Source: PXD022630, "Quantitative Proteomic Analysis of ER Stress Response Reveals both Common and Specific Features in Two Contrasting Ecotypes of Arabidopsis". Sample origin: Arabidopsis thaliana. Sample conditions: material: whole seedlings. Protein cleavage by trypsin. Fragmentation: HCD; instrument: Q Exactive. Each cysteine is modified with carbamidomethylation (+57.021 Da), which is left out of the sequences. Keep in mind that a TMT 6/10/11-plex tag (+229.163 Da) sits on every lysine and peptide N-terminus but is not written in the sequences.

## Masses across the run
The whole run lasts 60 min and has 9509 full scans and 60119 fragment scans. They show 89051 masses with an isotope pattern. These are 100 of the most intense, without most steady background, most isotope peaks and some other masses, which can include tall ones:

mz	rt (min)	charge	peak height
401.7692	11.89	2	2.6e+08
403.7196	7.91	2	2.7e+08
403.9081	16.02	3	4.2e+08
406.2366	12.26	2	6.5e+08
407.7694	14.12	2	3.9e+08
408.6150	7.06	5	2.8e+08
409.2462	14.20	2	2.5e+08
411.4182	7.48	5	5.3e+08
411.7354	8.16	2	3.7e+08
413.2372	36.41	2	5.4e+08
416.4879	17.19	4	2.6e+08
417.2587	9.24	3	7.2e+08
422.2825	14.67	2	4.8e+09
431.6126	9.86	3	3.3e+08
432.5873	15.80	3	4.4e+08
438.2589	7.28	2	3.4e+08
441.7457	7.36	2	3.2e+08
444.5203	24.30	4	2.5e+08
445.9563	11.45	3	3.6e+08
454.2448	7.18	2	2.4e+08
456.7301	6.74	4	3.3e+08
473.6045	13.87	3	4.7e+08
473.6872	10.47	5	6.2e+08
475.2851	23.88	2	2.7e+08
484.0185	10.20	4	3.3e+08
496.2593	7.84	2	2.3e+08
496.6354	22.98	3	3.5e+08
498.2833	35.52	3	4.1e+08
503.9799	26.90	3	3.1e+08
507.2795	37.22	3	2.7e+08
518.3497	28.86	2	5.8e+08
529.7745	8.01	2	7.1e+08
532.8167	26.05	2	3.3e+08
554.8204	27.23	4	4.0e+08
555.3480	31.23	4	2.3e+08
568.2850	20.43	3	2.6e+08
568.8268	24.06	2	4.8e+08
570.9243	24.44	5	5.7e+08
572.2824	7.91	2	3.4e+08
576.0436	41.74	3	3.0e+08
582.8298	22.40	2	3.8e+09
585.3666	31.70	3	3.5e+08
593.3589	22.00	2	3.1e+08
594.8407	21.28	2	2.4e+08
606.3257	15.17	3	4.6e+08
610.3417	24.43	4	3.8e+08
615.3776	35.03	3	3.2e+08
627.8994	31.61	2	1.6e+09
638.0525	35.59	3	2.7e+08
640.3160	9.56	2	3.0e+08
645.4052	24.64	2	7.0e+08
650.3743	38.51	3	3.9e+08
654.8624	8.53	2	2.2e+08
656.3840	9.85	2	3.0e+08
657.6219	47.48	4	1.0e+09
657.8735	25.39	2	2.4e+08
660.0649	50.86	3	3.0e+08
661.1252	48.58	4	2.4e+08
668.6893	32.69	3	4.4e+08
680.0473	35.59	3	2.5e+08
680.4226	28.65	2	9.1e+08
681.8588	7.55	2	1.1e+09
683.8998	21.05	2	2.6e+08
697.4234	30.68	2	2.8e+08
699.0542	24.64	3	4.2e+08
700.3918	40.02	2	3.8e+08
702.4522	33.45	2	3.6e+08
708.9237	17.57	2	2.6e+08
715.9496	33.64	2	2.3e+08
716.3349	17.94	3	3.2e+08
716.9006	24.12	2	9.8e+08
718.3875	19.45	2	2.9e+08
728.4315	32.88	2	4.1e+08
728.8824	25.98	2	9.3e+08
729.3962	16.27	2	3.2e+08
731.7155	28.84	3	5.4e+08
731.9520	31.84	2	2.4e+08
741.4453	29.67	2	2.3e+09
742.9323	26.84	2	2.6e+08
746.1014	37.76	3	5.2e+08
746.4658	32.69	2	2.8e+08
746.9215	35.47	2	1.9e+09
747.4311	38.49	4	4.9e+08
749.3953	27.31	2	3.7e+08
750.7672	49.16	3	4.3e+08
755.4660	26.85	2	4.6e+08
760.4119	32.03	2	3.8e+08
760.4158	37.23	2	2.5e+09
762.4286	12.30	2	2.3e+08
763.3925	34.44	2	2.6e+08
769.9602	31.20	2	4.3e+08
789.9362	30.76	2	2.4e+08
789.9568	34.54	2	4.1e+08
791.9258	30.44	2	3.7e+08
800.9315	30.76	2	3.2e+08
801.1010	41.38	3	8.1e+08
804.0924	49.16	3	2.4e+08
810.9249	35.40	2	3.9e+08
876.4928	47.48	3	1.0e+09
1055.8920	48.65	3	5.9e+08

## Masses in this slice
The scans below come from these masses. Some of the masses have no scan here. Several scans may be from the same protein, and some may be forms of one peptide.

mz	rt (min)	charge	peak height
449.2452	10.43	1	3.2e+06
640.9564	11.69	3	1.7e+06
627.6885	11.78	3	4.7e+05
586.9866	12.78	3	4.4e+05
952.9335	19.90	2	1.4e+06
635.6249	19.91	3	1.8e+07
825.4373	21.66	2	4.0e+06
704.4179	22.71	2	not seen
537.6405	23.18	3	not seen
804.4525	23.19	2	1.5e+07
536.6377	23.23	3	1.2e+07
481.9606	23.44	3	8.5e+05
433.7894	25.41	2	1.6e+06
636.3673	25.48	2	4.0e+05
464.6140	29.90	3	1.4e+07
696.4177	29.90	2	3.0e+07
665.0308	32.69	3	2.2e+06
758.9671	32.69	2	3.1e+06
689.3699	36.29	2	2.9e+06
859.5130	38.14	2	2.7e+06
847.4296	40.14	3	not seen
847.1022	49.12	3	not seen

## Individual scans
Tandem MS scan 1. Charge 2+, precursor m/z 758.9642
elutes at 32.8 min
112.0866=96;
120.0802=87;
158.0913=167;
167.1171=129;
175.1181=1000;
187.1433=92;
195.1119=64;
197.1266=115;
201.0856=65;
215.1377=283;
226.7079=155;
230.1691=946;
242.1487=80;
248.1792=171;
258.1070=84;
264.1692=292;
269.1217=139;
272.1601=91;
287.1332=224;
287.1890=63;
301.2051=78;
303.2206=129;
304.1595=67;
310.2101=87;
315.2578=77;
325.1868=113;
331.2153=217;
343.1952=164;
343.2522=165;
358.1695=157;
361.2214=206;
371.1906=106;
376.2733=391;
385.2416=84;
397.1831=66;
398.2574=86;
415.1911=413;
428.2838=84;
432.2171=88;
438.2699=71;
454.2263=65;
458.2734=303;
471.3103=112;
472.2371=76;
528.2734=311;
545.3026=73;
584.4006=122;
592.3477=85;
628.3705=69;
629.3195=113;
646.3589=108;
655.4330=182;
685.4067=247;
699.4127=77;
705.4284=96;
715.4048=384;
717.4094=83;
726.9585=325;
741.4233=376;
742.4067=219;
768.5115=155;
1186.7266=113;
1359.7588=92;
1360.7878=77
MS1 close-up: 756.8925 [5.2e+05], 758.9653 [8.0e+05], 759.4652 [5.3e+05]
Leading candidate: LQIDILSEK [0.50]; alternatively TPVTAILTDK [0.40]
Another sequence also explains some of the peaks.
Fragment matches, taking the likeliest candidate: cleaved tag (230.1691), a1 (315.2578), b1 (343.2522), y1 (376.2733), y6-H2O++ (458.2734), b2 (471.3103), y3 (592.3477), b4 (699.4127), y4 (705.4284)

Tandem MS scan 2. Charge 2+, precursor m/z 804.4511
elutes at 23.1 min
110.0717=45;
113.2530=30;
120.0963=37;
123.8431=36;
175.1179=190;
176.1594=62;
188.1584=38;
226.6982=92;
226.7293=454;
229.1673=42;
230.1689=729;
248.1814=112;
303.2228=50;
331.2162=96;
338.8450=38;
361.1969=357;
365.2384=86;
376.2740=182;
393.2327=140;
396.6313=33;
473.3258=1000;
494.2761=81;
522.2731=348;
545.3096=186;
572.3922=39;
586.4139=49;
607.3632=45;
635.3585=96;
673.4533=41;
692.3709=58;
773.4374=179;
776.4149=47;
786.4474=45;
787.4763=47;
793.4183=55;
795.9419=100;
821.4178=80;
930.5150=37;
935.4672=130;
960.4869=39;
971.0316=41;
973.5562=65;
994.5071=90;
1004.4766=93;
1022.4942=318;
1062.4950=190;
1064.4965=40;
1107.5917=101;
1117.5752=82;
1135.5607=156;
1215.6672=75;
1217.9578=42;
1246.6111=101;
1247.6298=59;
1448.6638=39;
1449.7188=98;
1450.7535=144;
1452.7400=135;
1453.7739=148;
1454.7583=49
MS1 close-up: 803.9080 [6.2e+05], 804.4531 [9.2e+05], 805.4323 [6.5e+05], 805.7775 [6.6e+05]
Leading candidate: YEIGENSIPK [0.99]
Protein: Glutamate decarboxylase 2 (GAD2, Q42472)
Fragment matches: cleaved tag (230.1689), a1 (365.2384), y1 (376.2740), b1 (393.2327), y2 (473.3258), a2 (494.2761), b2 (522.2731), y3 (586.4139), a3 (607.3632), b3 (635.3585), y4 (673.4533), b4 (692.3709), y5 (787.4763), a5 (793.4183), precursor-NH3++ (795.9419), b5 (821.4178), b6 (935.4672), y7 (973.5562), a7 (994.5071), b7-H2O (1004.4766), b7 (1022.4942), a8 (1107.5917), b8-H2O (1117.5752), b8 (1135.5607), y9 (1215.6672)

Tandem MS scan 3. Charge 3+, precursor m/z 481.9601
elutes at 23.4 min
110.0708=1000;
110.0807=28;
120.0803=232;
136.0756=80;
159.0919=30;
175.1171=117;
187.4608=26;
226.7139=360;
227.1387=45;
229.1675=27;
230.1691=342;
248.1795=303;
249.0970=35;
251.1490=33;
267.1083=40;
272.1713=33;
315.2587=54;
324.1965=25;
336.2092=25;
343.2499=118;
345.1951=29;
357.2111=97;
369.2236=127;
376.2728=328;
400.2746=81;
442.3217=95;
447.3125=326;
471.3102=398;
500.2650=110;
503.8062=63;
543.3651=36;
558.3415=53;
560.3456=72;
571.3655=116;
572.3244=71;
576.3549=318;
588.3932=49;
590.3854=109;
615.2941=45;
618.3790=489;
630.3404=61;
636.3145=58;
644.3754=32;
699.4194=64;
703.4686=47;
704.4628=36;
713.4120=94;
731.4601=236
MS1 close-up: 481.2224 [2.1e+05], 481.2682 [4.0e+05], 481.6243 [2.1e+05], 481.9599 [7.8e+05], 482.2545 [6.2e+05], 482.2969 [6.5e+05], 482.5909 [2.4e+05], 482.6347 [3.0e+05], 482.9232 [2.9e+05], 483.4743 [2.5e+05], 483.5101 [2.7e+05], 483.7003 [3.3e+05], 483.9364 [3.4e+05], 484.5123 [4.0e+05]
Leading candidate: GLAFLHEAK [0.99]
Protein: Probable serine/threonine-protein kinase PBL16 (PBL16, Q9FM85)
Fragment matches: immonium H (110.0708), immonium F (120.0803), cleaved tag (230.1691), internal-HE-H2O (249.0970), internal-LH (251.1490), internal-HE (267.1083), y4++ (357.2111), y1 (376.2728), b2 (400.2746), y2 (447.3125), b3 (471.3102), y3-H2O (558.3415), y3 (576.3549), a4 (590.3854), b4 (618.3790), a5 (703.4686), a5 isotope (704.4628), y4 (713.4120), b5 (731.4601)

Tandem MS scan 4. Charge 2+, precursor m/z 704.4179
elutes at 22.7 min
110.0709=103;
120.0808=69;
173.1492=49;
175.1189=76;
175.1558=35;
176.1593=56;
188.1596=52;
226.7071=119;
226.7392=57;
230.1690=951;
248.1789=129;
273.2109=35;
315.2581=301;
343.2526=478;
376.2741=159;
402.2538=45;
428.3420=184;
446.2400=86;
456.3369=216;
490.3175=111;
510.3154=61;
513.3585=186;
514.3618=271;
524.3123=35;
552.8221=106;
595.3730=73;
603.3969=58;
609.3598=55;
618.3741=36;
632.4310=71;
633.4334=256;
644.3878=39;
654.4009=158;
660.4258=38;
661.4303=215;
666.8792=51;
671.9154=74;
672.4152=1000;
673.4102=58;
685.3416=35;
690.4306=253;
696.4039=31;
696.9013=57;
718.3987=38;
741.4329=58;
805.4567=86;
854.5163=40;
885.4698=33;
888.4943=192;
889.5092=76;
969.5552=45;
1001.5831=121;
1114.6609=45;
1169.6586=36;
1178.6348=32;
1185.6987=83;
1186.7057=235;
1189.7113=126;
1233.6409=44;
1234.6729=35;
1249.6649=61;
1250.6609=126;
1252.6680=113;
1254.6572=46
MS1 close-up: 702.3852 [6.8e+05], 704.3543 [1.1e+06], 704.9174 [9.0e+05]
Leading candidate: LIM[Oxidation]DSINK [0.99]
Protein: Glutamate decarboxylase 2 (GAD2, Q42472)
Fragment matches: cleaved tag (230.1690), a1 (315.2581), b1 (343.2526), y1 (376.2741), a2 (428.3420), b2 (456.3369), y2 (490.3175), b4-CH4SO (654.4009), y4-H2O (672.4152), y4-NH3 (673.4102), y4 (690.4306), b4 (718.3987), b5-CH4SO (741.4329), b6-CH4SO (854.5163), y6-CH4SO (888.4943), y6-CH4SO isotope (889.5092), y7-CH4SO (1001.5831)

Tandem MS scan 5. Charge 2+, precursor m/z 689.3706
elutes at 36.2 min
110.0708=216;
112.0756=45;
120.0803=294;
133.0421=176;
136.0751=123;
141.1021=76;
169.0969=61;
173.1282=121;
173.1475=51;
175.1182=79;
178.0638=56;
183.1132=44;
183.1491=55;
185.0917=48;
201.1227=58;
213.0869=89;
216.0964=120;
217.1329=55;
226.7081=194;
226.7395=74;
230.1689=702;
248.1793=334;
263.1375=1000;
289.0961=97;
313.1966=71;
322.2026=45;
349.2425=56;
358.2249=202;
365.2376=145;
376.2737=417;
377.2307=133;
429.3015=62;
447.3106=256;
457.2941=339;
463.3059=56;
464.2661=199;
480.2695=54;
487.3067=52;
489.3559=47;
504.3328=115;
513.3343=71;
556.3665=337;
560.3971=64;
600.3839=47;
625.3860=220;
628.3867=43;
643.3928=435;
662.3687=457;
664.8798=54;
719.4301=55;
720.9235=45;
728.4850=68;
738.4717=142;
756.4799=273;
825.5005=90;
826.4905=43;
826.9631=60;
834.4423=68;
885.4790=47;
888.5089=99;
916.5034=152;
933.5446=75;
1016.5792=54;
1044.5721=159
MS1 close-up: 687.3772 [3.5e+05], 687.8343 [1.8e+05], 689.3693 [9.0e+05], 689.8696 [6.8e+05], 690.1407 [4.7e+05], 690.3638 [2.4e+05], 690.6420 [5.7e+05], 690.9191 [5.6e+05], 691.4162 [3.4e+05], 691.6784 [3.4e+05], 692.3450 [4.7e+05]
Leading candidate: QVVSLCQAPF [0.99]
Protein: Glutamate--glyoxylate aminotransferase 2 (GGAT2, Q9S7E9)
Fragment matches: immonium F (120.0803), immonium C(cam) (133.0421), cleaved tag (230.1689), y2 (263.1375), b1 (358.2249), a2 (429.3015), b2 (457.2941), b3 (556.3665), b4-H2O (625.3860), b4 (643.3928), a5 (728.4850), b5-H2O (738.4717), b5 (756.4799), a6 (888.5089), b6 (916.5034), a7 (1016.5792), b7 (1044.5721)

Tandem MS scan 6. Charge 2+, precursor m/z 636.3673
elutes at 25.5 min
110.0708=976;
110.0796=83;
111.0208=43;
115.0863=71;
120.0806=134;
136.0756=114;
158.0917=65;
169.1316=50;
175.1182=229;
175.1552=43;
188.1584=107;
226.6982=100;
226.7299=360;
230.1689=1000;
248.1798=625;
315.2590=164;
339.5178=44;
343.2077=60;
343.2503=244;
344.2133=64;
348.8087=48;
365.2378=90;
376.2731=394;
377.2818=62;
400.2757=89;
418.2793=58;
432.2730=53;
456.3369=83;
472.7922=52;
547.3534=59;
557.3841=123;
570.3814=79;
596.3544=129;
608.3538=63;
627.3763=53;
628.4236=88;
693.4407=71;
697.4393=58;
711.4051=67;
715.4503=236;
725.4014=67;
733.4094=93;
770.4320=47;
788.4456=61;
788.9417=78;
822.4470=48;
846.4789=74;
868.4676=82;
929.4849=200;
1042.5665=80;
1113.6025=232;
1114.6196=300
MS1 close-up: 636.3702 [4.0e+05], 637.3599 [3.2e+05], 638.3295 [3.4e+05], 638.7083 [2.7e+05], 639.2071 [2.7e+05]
Leading candidate: LGFEGYK [0.90]
Protein: Glutamate decarboxylase 2 (GAD2, Q42472) (or a close relative)
Fragment matches: immonium F (120.0806), immonium Y (136.0756), cleaved tag (230.1689), a1 (315.2590), b1 (343.2503), y1 (376.2731), y1 isotope (377.2818), b2 (400.2757), b3 (547.3534), y3 (596.3544), precursor-H2O++ (627.3763), y4 (725.4014), b5 (733.4094), y6 (929.4849)

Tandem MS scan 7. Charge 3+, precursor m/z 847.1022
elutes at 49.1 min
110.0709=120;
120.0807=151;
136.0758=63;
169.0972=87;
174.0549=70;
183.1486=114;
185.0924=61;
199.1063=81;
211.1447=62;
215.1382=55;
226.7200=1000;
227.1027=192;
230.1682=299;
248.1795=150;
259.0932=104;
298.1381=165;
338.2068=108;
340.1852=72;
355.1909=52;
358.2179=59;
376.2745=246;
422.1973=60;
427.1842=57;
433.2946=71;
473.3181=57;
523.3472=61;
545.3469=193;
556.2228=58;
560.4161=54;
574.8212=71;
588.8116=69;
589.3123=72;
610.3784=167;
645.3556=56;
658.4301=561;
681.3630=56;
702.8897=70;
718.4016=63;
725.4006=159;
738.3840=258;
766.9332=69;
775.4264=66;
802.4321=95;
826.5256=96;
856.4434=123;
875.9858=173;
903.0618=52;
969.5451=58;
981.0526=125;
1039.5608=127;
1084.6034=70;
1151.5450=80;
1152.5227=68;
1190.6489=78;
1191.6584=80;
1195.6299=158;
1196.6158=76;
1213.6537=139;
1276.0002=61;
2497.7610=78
Leading candidate: TTILPAEEEMPEIMDSFK [0.99]
Protein: Glutamate--glyoxylate aminotransferase 2 (GGAT2, Q9S7E9)
Fragment matches: immonium F (120.0807), cleaved tag (230.1682), internal-PAE (298.1381), internal-PEI (340.1852), y1 (376.2745), internal-PAEE (427.1842), y2 (523.3472), b3 (545.3469), internal-PAEEE (556.2228), y8-H2O++ (589.3123), y3 (610.3784), b4 (658.4301), y4 (725.4006), b6 (826.5256), y5 (856.4434), y6 (969.5451), b8 (1084.6034), y8 (1195.6299), y8 isotope (1196.6158), b9 (1213.6537)

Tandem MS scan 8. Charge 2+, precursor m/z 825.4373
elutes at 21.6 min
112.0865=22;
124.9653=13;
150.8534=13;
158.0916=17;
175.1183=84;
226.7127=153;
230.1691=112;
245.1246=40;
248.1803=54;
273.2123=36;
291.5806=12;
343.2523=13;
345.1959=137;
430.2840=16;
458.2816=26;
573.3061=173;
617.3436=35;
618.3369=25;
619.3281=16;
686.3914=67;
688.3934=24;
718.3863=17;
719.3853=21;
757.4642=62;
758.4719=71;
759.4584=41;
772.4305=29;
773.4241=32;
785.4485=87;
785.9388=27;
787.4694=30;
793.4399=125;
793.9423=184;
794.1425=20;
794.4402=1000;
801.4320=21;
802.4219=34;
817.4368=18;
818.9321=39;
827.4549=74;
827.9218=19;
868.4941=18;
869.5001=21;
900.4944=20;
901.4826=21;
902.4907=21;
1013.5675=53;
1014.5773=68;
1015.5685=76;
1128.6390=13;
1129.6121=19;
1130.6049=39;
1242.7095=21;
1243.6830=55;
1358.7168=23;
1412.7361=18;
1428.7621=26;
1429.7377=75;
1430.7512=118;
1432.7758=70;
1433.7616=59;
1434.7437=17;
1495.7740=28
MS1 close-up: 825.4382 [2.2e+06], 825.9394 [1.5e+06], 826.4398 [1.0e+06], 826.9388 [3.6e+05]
Leading candidate: DIDLVM[Oxidation]TQAGVSR [0.99]
Protein: Nascent polypeptide-associated complex subunit alpha-like protein 2 (At3g49470, Q94JX9) (or a close relative)
Fragment matches: immonium R-NH3 (112.0865), y1-NH3 (158.0916), y1 (175.1183), cleaved tag (230.1691), y2-NH3 (245.1246), b1 (345.1959), a2 (430.2840), b2 (458.2816), b3 (573.3061), y6 (617.3436), y6 isotope (618.3369), b4 (686.3914), y7 (718.3863), a5 (757.4642), b5 (785.4485), precursor-CH4SO++ (793.4399), precursor-CH4SO++ isotope (793.9423), b6-CH4SO (868.4941), y9-CH4SO (900.4944), y9-CH4SO isotope (901.4826), y9-CH4SO 2nd isotope (902.4907), y10-CH4SO (1013.5675)

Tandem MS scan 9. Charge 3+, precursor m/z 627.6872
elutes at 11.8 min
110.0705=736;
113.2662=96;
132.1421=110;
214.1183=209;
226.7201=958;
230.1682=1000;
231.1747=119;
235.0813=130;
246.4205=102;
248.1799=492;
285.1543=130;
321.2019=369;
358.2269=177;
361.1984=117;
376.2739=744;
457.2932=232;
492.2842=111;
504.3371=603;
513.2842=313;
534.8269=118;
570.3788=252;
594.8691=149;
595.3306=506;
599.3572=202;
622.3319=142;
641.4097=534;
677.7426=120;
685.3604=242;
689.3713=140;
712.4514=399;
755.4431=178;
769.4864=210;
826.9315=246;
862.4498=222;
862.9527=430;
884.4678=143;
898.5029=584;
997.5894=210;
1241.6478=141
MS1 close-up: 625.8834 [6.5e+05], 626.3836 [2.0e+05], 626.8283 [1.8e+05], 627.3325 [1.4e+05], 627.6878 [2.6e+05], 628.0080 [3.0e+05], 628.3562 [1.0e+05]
Leading candidate: QVLAAGEVENHQK [0.99]
Protein: Stress response NST1-like protein (At3g51650, F4J4H2)
Fragment matches: immonium H (110.0705), cleaved tag (230.1682), cleaved tag isotope (231.1747), y3++ (321.2019), b1 (358.2269), y1 (376.2739), b2 (457.2932), y6++ (492.2842), y2 (504.3371), b3 (570.3788), b4 (641.4097), b11++ (689.3713), b5 (712.4514), y4 (755.4431), b6 (769.4864), y5 (884.4678), b7 (898.5029), b8 (997.5894)

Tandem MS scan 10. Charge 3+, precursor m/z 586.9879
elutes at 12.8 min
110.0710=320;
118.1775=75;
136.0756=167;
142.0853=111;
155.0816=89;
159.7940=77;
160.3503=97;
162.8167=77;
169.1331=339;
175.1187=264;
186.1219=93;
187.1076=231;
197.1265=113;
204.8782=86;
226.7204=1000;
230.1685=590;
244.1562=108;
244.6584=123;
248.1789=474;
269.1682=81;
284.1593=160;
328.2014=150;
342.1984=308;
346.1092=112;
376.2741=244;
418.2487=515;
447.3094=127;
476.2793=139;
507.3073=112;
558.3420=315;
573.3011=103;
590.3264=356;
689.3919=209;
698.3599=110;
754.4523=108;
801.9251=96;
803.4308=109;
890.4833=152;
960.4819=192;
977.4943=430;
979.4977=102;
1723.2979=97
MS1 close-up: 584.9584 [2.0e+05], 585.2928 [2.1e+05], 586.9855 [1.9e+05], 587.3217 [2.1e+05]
Leading candidate: STPAPVSSNVNTISR [0.99]
Protein: Stress response NST1-like protein (At3g51650, F4J4H2)
Fragment matches: y1 (175.1187), cleaved tag (230.1685), internal-PVS (284.1593), b2 (418.2487), y4 (476.2793), y5-NH3 (573.3011), y5 (590.3264), y6 (689.3919), y7 (803.4308), y8 (890.4833), y9-NH3 (960.4819), y9 (977.4943)

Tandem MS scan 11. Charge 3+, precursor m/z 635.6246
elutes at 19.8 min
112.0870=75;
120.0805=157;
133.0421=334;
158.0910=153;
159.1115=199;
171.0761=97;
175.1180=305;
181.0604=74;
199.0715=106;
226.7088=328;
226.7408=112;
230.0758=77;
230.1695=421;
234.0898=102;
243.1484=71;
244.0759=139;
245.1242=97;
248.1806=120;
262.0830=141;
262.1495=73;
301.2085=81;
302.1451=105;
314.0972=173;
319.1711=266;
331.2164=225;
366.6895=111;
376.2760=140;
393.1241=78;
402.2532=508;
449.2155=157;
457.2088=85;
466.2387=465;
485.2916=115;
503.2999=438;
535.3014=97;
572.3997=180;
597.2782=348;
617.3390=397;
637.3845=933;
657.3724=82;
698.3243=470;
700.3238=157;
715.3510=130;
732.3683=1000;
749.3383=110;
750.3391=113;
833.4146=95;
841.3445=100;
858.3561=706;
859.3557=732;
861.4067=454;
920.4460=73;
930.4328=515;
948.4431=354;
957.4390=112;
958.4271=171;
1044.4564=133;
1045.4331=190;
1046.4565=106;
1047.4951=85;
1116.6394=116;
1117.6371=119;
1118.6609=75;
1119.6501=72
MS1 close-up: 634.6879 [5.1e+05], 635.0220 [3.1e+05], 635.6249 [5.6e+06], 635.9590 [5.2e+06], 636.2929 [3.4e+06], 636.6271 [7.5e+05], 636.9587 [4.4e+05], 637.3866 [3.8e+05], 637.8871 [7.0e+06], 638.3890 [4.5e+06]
Leading candidate: TATNDESVCTMFGSR [0.99]
Protein: Glutamate decarboxylase 2 (GAD2, Q42472)
Fragment matches: immonium R-NH3 (112.0870), immonium F (120.0805), immonium C(cam) (133.0421), y1-NH3 (158.0910), y1 (175.1180), internal-ND (230.0758), cleaved tag (230.1695), internal-CT-CO (234.0898), internal-CT-H2O (244.0759), y2-NH3 (245.1242), internal-CT (262.0830), y2 (262.1495), y3-NH3 (302.1451), y3 (319.1711), b1 (331.2164), internal-CTM (393.1241), b2 (402.2532), y4-NH3 (449.2155), y4 (466.2387), b3-H2O (485.2916), b3 (503.2999), y5 (597.2782), b4 (617.3390), y6 (698.3243), b5 (732.3683), a6 (833.4146), y7 (858.3561), y7 isotope (859.3557), b6 (861.4067), a7 (920.4460), b7-H2O (930.4328), b7 (948.4431), y9 (1044.4564)

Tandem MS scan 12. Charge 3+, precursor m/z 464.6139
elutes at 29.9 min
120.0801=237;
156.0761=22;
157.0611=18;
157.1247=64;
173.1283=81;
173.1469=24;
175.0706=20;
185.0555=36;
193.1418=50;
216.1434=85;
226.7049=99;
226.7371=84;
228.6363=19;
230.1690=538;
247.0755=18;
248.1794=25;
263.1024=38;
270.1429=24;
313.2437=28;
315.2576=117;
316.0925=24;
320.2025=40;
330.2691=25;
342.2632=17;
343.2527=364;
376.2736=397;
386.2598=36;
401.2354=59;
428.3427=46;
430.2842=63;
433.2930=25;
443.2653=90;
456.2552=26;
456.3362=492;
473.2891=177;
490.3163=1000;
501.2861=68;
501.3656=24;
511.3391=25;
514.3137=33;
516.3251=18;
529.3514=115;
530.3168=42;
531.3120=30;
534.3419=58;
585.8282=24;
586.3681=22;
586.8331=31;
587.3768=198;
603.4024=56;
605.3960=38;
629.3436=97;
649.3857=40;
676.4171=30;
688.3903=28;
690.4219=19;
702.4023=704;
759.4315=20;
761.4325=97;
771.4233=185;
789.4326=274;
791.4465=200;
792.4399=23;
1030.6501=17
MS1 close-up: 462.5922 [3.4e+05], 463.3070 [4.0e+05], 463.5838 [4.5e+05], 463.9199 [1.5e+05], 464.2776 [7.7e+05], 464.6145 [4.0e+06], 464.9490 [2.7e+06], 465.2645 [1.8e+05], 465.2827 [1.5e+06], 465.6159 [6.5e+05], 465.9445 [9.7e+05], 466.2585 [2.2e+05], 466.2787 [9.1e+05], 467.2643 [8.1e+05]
Compared with scan 4, this peptide measures about 16.00 Da lighter. The peaks in common include that scan's b1, b2, y1 and y2. Shifted by that mass: that scan's b4 to 702.4023.
Leading candidate: LIMDSINK [0.99]
Protein: Glutamate decarboxylase 2 (GAD2, Q42472)
Fragment matches: cleaved tag (230.1690), internal-MD (247.0755), a1 (315.2576), b1 (343.2527), y1 (376.2736), a2 (428.3427), b2 (456.3362), y2-NH3 (473.2891), y2 (490.3163), y3-NH3 (586.3681), b3 (587.3768), y3 (603.4024), b4 (702.4023), a5 (761.4325), b5-H2O (771.4233), b5 (789.4326)

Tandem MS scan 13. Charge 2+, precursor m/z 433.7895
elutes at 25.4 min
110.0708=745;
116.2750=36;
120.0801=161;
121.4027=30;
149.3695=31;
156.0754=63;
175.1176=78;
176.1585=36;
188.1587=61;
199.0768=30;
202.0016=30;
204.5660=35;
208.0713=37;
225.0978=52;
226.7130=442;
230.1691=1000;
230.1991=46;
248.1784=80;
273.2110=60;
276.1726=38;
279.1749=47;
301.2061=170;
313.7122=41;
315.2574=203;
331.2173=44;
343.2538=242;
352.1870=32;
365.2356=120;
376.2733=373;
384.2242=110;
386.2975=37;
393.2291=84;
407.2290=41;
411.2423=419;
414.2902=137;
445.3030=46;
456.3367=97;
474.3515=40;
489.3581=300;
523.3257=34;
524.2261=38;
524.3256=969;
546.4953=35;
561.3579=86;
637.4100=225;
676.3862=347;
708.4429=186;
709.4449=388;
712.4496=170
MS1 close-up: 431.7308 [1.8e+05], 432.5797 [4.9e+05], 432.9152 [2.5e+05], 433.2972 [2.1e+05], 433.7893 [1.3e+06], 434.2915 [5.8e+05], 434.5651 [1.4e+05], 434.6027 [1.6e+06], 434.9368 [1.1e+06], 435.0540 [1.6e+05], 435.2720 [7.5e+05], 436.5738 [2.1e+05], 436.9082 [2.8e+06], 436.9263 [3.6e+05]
Leading candidate: unknown

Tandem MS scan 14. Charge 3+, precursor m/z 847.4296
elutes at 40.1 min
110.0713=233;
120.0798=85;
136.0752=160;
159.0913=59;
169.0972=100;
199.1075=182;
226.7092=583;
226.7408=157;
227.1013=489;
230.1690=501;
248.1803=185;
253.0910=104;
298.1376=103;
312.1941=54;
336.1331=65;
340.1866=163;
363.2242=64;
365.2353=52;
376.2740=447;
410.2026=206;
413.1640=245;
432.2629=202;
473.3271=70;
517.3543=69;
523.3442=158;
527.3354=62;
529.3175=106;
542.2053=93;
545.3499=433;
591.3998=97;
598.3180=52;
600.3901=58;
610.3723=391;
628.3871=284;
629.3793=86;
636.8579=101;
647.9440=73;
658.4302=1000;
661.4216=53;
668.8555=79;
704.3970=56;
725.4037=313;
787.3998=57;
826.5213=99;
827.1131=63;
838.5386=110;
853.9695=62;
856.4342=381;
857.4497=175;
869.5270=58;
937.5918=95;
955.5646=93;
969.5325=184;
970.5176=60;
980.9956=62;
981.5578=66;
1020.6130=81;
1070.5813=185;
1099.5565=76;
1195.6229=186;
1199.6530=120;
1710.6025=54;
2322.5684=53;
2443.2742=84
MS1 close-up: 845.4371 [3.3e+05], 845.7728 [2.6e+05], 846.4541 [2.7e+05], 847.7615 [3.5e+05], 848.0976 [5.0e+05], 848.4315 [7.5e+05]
Leading candidate: TTILPAEEEMPEIMDSFK as its M+1 isotope [0.90]
Protein: Glutamate--glyoxylate aminotransferase 2 (GGAT2, Q9S7E9)
Fragment matches: immonium F (120.0798), internal-PA (169.0972), internal-PE-CO (199.1075), internal-PE (227.1013), cleaved tag (230.1690), internal-PAE (298.1376), internal-PEI (340.1866), y1 (376.2740), b2 (432.2629), a3 (517.3543), y2 (523.3442), b3-H2O (527.3354), b3 (545.3499), y8++ (598.3180), y3 (610.3723), b4 (658.4302), y4 (725.4037), b6 (826.5213), y5 (856.4342), y5 isotope (857.4497), b7 (955.5646), y6 (969.5325), y8 (1195.6229)

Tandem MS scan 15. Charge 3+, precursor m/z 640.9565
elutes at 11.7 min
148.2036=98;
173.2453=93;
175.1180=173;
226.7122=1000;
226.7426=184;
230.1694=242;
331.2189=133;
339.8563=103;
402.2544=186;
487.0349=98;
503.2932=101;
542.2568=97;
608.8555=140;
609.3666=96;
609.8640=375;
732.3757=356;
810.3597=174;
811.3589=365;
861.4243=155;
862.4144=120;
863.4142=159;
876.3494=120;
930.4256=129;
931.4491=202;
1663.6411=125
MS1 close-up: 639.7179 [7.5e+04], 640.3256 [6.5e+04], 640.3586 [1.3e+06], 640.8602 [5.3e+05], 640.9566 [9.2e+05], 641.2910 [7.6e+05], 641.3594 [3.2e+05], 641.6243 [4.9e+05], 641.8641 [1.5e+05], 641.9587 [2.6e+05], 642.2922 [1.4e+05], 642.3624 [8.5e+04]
Relative to scan 11, the neutral mass is about 16.00 Da heavier. Recurring here: scan 11's b1, b2, b3, b5, b6 and y1.
Leading candidate: TATNDESVCTM[Oxidation]FGSR [0.90]
Protein: Glutamate decarboxylase 2 (GAD2, Q42472)
Fragment matches: y1 (175.1180), cleaved tag (230.1694), b1 (331.2189), b2 (402.2544), b3 (503.2932), b5 (732.3757), y7-CH4SO (810.3597), b6 (861.4243), b6 isotope (862.4144), b7-H2O (930.4256), b7-NH3 (931.4491)

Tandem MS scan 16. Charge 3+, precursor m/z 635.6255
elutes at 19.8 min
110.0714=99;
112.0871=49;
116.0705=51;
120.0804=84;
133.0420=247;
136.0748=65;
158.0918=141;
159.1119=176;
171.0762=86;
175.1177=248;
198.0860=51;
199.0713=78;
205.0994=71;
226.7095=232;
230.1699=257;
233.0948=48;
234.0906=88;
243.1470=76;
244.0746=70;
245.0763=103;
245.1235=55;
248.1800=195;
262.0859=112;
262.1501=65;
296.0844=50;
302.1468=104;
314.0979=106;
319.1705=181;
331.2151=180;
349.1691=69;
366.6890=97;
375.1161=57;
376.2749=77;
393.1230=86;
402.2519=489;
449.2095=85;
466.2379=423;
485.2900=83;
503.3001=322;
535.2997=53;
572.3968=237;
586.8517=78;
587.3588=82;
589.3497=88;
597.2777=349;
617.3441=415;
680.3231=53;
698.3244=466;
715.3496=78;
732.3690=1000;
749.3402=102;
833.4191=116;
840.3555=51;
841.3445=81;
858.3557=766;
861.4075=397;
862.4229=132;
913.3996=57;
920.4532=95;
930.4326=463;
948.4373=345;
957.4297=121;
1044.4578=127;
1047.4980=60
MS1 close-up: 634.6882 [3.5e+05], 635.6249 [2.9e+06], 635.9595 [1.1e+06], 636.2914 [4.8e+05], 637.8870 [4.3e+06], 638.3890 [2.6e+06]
The same precursor as scan 11 and at about the same time. The peaks in common include scan 11's y1, y2, y3, y4, y5, y6, y7 and y9.
Leading candidate: TATNDESVCTMFGSR [0.99]
Protein: Glutamate decarboxylase 2 (GAD2, Q42472)
Fragment matches: immonium R-NH3 (112.0871), immonium F (120.0804), immonium C(cam) (133.0420), y1-NH3 (158.0918), y1 (175.1177), internal-FG (205.0994), cleaved tag (230.1699), internal-TM (233.0948), internal-CT-CO (234.0906), internal-CT-H2O (244.0746), internal-DE (245.0763), y2-NH3 (245.1235), internal-CT (262.0859), y2 (262.1501), y3-NH3 (302.1468), y3 (319.1705), b1 (331.2151), internal-CTM-H2O (375.1161), internal-CTM (393.1230), b2 (402.2519), y4-NH3 (449.2095), y4 (466.2379), b3-H2O (485.2900), b3 (503.3001), a4 (589.3497), y5 (597.2777), b4 (617.3441), y6 (698.3244), b5-NH3 (715.3496), b5 (732.3690), a6 (833.4191), y7 (858.3557), b6 (861.4075), b6 isotope (862.4229), a7 (920.4532), b7-H2O (930.4326), b7 (948.4373), y8 (957.4297), y9 (1044.4578), b8 (1047.4980)

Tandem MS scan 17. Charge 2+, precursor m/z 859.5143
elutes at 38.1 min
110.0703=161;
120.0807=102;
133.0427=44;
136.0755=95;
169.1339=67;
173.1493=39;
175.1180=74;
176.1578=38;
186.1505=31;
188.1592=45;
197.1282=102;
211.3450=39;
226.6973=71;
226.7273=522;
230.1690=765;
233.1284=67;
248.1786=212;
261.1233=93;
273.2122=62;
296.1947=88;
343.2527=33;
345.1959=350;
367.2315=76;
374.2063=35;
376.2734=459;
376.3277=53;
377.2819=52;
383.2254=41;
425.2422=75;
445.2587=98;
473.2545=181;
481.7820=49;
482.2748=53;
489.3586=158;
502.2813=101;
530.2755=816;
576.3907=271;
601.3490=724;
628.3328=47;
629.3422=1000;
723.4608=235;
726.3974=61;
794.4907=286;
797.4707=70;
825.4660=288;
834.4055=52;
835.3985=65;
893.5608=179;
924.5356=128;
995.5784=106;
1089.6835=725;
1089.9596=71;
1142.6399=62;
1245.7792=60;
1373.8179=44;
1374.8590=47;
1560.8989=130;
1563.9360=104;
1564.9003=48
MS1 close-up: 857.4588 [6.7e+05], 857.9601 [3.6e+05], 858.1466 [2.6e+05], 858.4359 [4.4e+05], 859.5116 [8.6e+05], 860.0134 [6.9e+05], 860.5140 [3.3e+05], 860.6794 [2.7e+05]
Leading candidate: DQGVPVVAFSLK [0.99]
Protein: Glutamate decarboxylase 2 (GAD2, Q42472)
Fragment matches: immonium F (120.0807), internal-VP-CO (169.1339), internal-VP (197.1282), cleaved tag (230.1690), internal-VPV (296.1947), b1 (345.1959), internal-PVVA (367.2315), y1 (376.2734), y1 isotope (377.2819), a2 (445.2587), b2 (473.2545), y2 (489.3586), a3 (502.2813), b3 (530.2755), y3 (576.3907), a4 (601.3490), b4 (629.3422), y4 (723.4608), b5 (726.3974), y5 (794.4907), a6 (797.4707), b6 (825.4660), y6 (893.5608), b7 (924.5356), b8 (995.5784), y8 (1089.6835), b9 (1142.6399), y10 (1245.7792), y11 (1373.8179)

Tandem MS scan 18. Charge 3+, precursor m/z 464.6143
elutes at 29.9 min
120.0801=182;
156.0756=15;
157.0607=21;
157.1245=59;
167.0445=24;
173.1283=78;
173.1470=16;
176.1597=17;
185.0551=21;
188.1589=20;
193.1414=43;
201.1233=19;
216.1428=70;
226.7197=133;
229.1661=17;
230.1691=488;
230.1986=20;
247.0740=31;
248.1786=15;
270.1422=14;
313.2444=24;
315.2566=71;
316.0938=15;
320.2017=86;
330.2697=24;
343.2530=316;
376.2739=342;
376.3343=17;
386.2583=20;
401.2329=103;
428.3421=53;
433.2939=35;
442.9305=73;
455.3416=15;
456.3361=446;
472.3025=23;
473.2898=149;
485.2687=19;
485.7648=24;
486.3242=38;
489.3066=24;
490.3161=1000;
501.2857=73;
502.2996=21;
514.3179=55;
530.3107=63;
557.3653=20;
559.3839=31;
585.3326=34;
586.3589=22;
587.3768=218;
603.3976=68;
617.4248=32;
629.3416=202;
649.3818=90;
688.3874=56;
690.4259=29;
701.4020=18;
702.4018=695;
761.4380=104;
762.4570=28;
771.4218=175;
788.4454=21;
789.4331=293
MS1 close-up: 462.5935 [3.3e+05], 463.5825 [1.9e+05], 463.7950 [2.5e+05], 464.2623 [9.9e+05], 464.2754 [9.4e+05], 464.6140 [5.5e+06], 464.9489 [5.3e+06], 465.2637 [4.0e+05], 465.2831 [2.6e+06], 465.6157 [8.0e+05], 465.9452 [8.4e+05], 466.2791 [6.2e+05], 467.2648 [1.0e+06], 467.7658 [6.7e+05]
The same precursor as scan 12 and at about the same time. Recurring here: that scan's b1, b2, b3, b4, b5, y1, y2 and y3.
Leading candidate: LIMDSINK [0.99]
Protein: Glutamate decarboxylase 2 (GAD2, Q42472)
Fragment matches: internal-SI-CO (173.1283), internal-SI (201.1233), cleaved tag (230.1691), internal-MD (247.0740), a1 (315.2566), b1 (343.2530), y1 (376.2739), a2 (428.3421), b2 (456.3361), y2-H2O (472.3025), y2-NH3 (473.2898), y2 (490.3161), a3 (559.3839), b3 (587.3768), y3 (603.3976), y4 (690.4259), b4 (702.4018), a5 (761.4380), b5-H2O (771.4218), b5 (789.4331)

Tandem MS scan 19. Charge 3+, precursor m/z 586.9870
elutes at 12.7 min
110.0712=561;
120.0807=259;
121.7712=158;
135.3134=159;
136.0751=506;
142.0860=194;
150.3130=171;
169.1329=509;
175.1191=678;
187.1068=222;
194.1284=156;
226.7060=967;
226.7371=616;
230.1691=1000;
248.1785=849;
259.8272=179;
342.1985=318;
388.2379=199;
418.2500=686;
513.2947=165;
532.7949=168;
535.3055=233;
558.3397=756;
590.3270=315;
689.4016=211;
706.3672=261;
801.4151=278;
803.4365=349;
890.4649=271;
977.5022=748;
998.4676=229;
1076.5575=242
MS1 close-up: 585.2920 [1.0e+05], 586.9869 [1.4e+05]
The same precursor as scan 10 and at about the same time. Shared peaks include scan 10's b2, y1, y5, y6, y7, y8 and y9.
Leading candidate: STPAPVSSNVNTISR [0.99]
Protein: Stress response NST1-like protein (At3g51650, F4J4H2)
Fragment matches: y1 (175.1191), cleaved tag (230.1691), b2 (418.2500), y5 (590.3270), y6 (689.4016), y7 (803.4365), y8 (890.4649), y9 (977.5022)

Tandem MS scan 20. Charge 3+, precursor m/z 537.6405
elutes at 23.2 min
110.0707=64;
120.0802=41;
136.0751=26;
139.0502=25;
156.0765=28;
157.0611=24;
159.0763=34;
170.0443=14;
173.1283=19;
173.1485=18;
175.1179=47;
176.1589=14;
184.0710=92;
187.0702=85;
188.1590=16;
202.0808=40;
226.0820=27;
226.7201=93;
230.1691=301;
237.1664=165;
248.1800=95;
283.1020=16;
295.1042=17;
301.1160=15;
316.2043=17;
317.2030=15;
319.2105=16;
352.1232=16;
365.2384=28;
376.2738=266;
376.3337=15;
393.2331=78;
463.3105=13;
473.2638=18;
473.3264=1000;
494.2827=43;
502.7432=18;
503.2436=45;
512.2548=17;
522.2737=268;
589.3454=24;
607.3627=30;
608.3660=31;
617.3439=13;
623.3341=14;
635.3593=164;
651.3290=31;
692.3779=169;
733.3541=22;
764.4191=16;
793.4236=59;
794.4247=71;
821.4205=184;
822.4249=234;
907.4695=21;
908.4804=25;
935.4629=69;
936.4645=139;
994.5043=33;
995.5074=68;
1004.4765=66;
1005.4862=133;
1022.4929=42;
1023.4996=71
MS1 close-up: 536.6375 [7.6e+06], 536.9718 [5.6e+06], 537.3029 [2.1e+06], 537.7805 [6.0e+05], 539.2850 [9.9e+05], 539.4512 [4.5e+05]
Leading candidate: YEIGENSIPK as its M+3 isotope [0.99]
Protein: Glutamate decarboxylase 2 (GAD2, Q42472)
Fragment matches: immonium Y (136.0751), internal-GE-CO (159.0763), internal-NS-H2O (184.0710), internal-GE (187.0702), internal-NS (202.0808), cleaved tag (230.1691), y2++ (237.1664), internal-GEN-H2O (283.1020), internal-GEN (301.1160), a1 (365.2384), y1 (376.2738), b1 (393.2331), y2 (473.3264), a2 (494.2827), b2 (522.2737), a3 (607.3627), a3 isotope (608.3660), b3-H2O (617.3439), b3 (635.3593), b4 (692.3779), a5 (793.4236), a5 isotope (794.4247), b5 (821.4205), b5 isotope (822.4249), a6 (907.4695), a6 isotope (908.4804), b6 (935.4629), b6 isotope (936.4645), a7 (994.5043), a7 isotope (995.5074), b7-H2O (1004.4765), b7-H2O isotope (1005.4862), b7 (1022.4929), b7 isotope (1023.4996)

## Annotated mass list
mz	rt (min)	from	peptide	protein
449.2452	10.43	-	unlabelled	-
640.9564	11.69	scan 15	TATNDESVCTM[Oxidation]FGSR	GAD2
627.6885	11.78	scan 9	QVLAAGEVENHQK	Stress response NST1-like protein (F4J4H2)
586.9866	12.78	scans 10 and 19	STPAPVSSNVNTISR	Stress response NST1-like protein (F4J4H2)
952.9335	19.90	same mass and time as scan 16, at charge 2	TATNDESVCTMFGSR	GAD2
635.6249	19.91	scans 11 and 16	TATNDESVCTMFGSR	GAD2
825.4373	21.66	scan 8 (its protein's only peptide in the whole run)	DIDLVM[Oxidation]TQAGVSR	At3g49470 (or a close relative) (rests on one peptide)
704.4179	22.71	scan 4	LIM[Oxidation]DSINK	GAD2
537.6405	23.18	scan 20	YEIGENSIPK as its M+3 isotope	GAD2
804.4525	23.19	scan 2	YEIGENSIPK	GAD2
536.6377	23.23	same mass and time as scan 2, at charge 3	YEIGENSIPK	GAD2
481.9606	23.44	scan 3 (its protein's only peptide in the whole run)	GLAFLHEAK	PBL16 (rests on one peptide)
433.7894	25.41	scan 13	unlabelled	-
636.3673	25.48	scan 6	LGFEGYK	GAD2 (or a close relative)
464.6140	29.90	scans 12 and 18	LIMDSINK	GAD2
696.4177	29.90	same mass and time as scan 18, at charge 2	LIMDSINK	GAD2
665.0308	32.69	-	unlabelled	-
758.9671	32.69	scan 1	LQIDILSEK (only a guess)	-
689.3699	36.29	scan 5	QVVSLCQAPF	GGAT2
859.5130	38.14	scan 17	DQGVPVVAFSLK	GAD2
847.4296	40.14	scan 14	TTILPAEEEMPEIMDSFK as its M+1 isotope	GGAT2
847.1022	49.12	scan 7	TTILPAEEEMPEIMDSFK	GGAT2

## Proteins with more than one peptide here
- Scans 2, 4, 6, 11, 12, 15, 16, 17, 18 and 20: 5 peptides of Glutamate decarboxylase 2 (GAD2, Q42472). These scans cover residues 6-20, 29-38, 74-81, 334-340 and 369-380 of its 494 residues. 1 of the peptides could also come from a close relative.
- Scans 5, 7 and 14: 2 peptides of Glutamate--glyoxylate aminotransferase 2 (GGAT2, Q9S7E9). These scans cover residues 61-70 and 445-462 of its 481 residues.
- Scans 9, 10 and 19: 2 peptides of Stress response NST1-like protein (At3g51650, F4J4H2). These scans cover residues 514-528 and 824-836 of its 842 residues.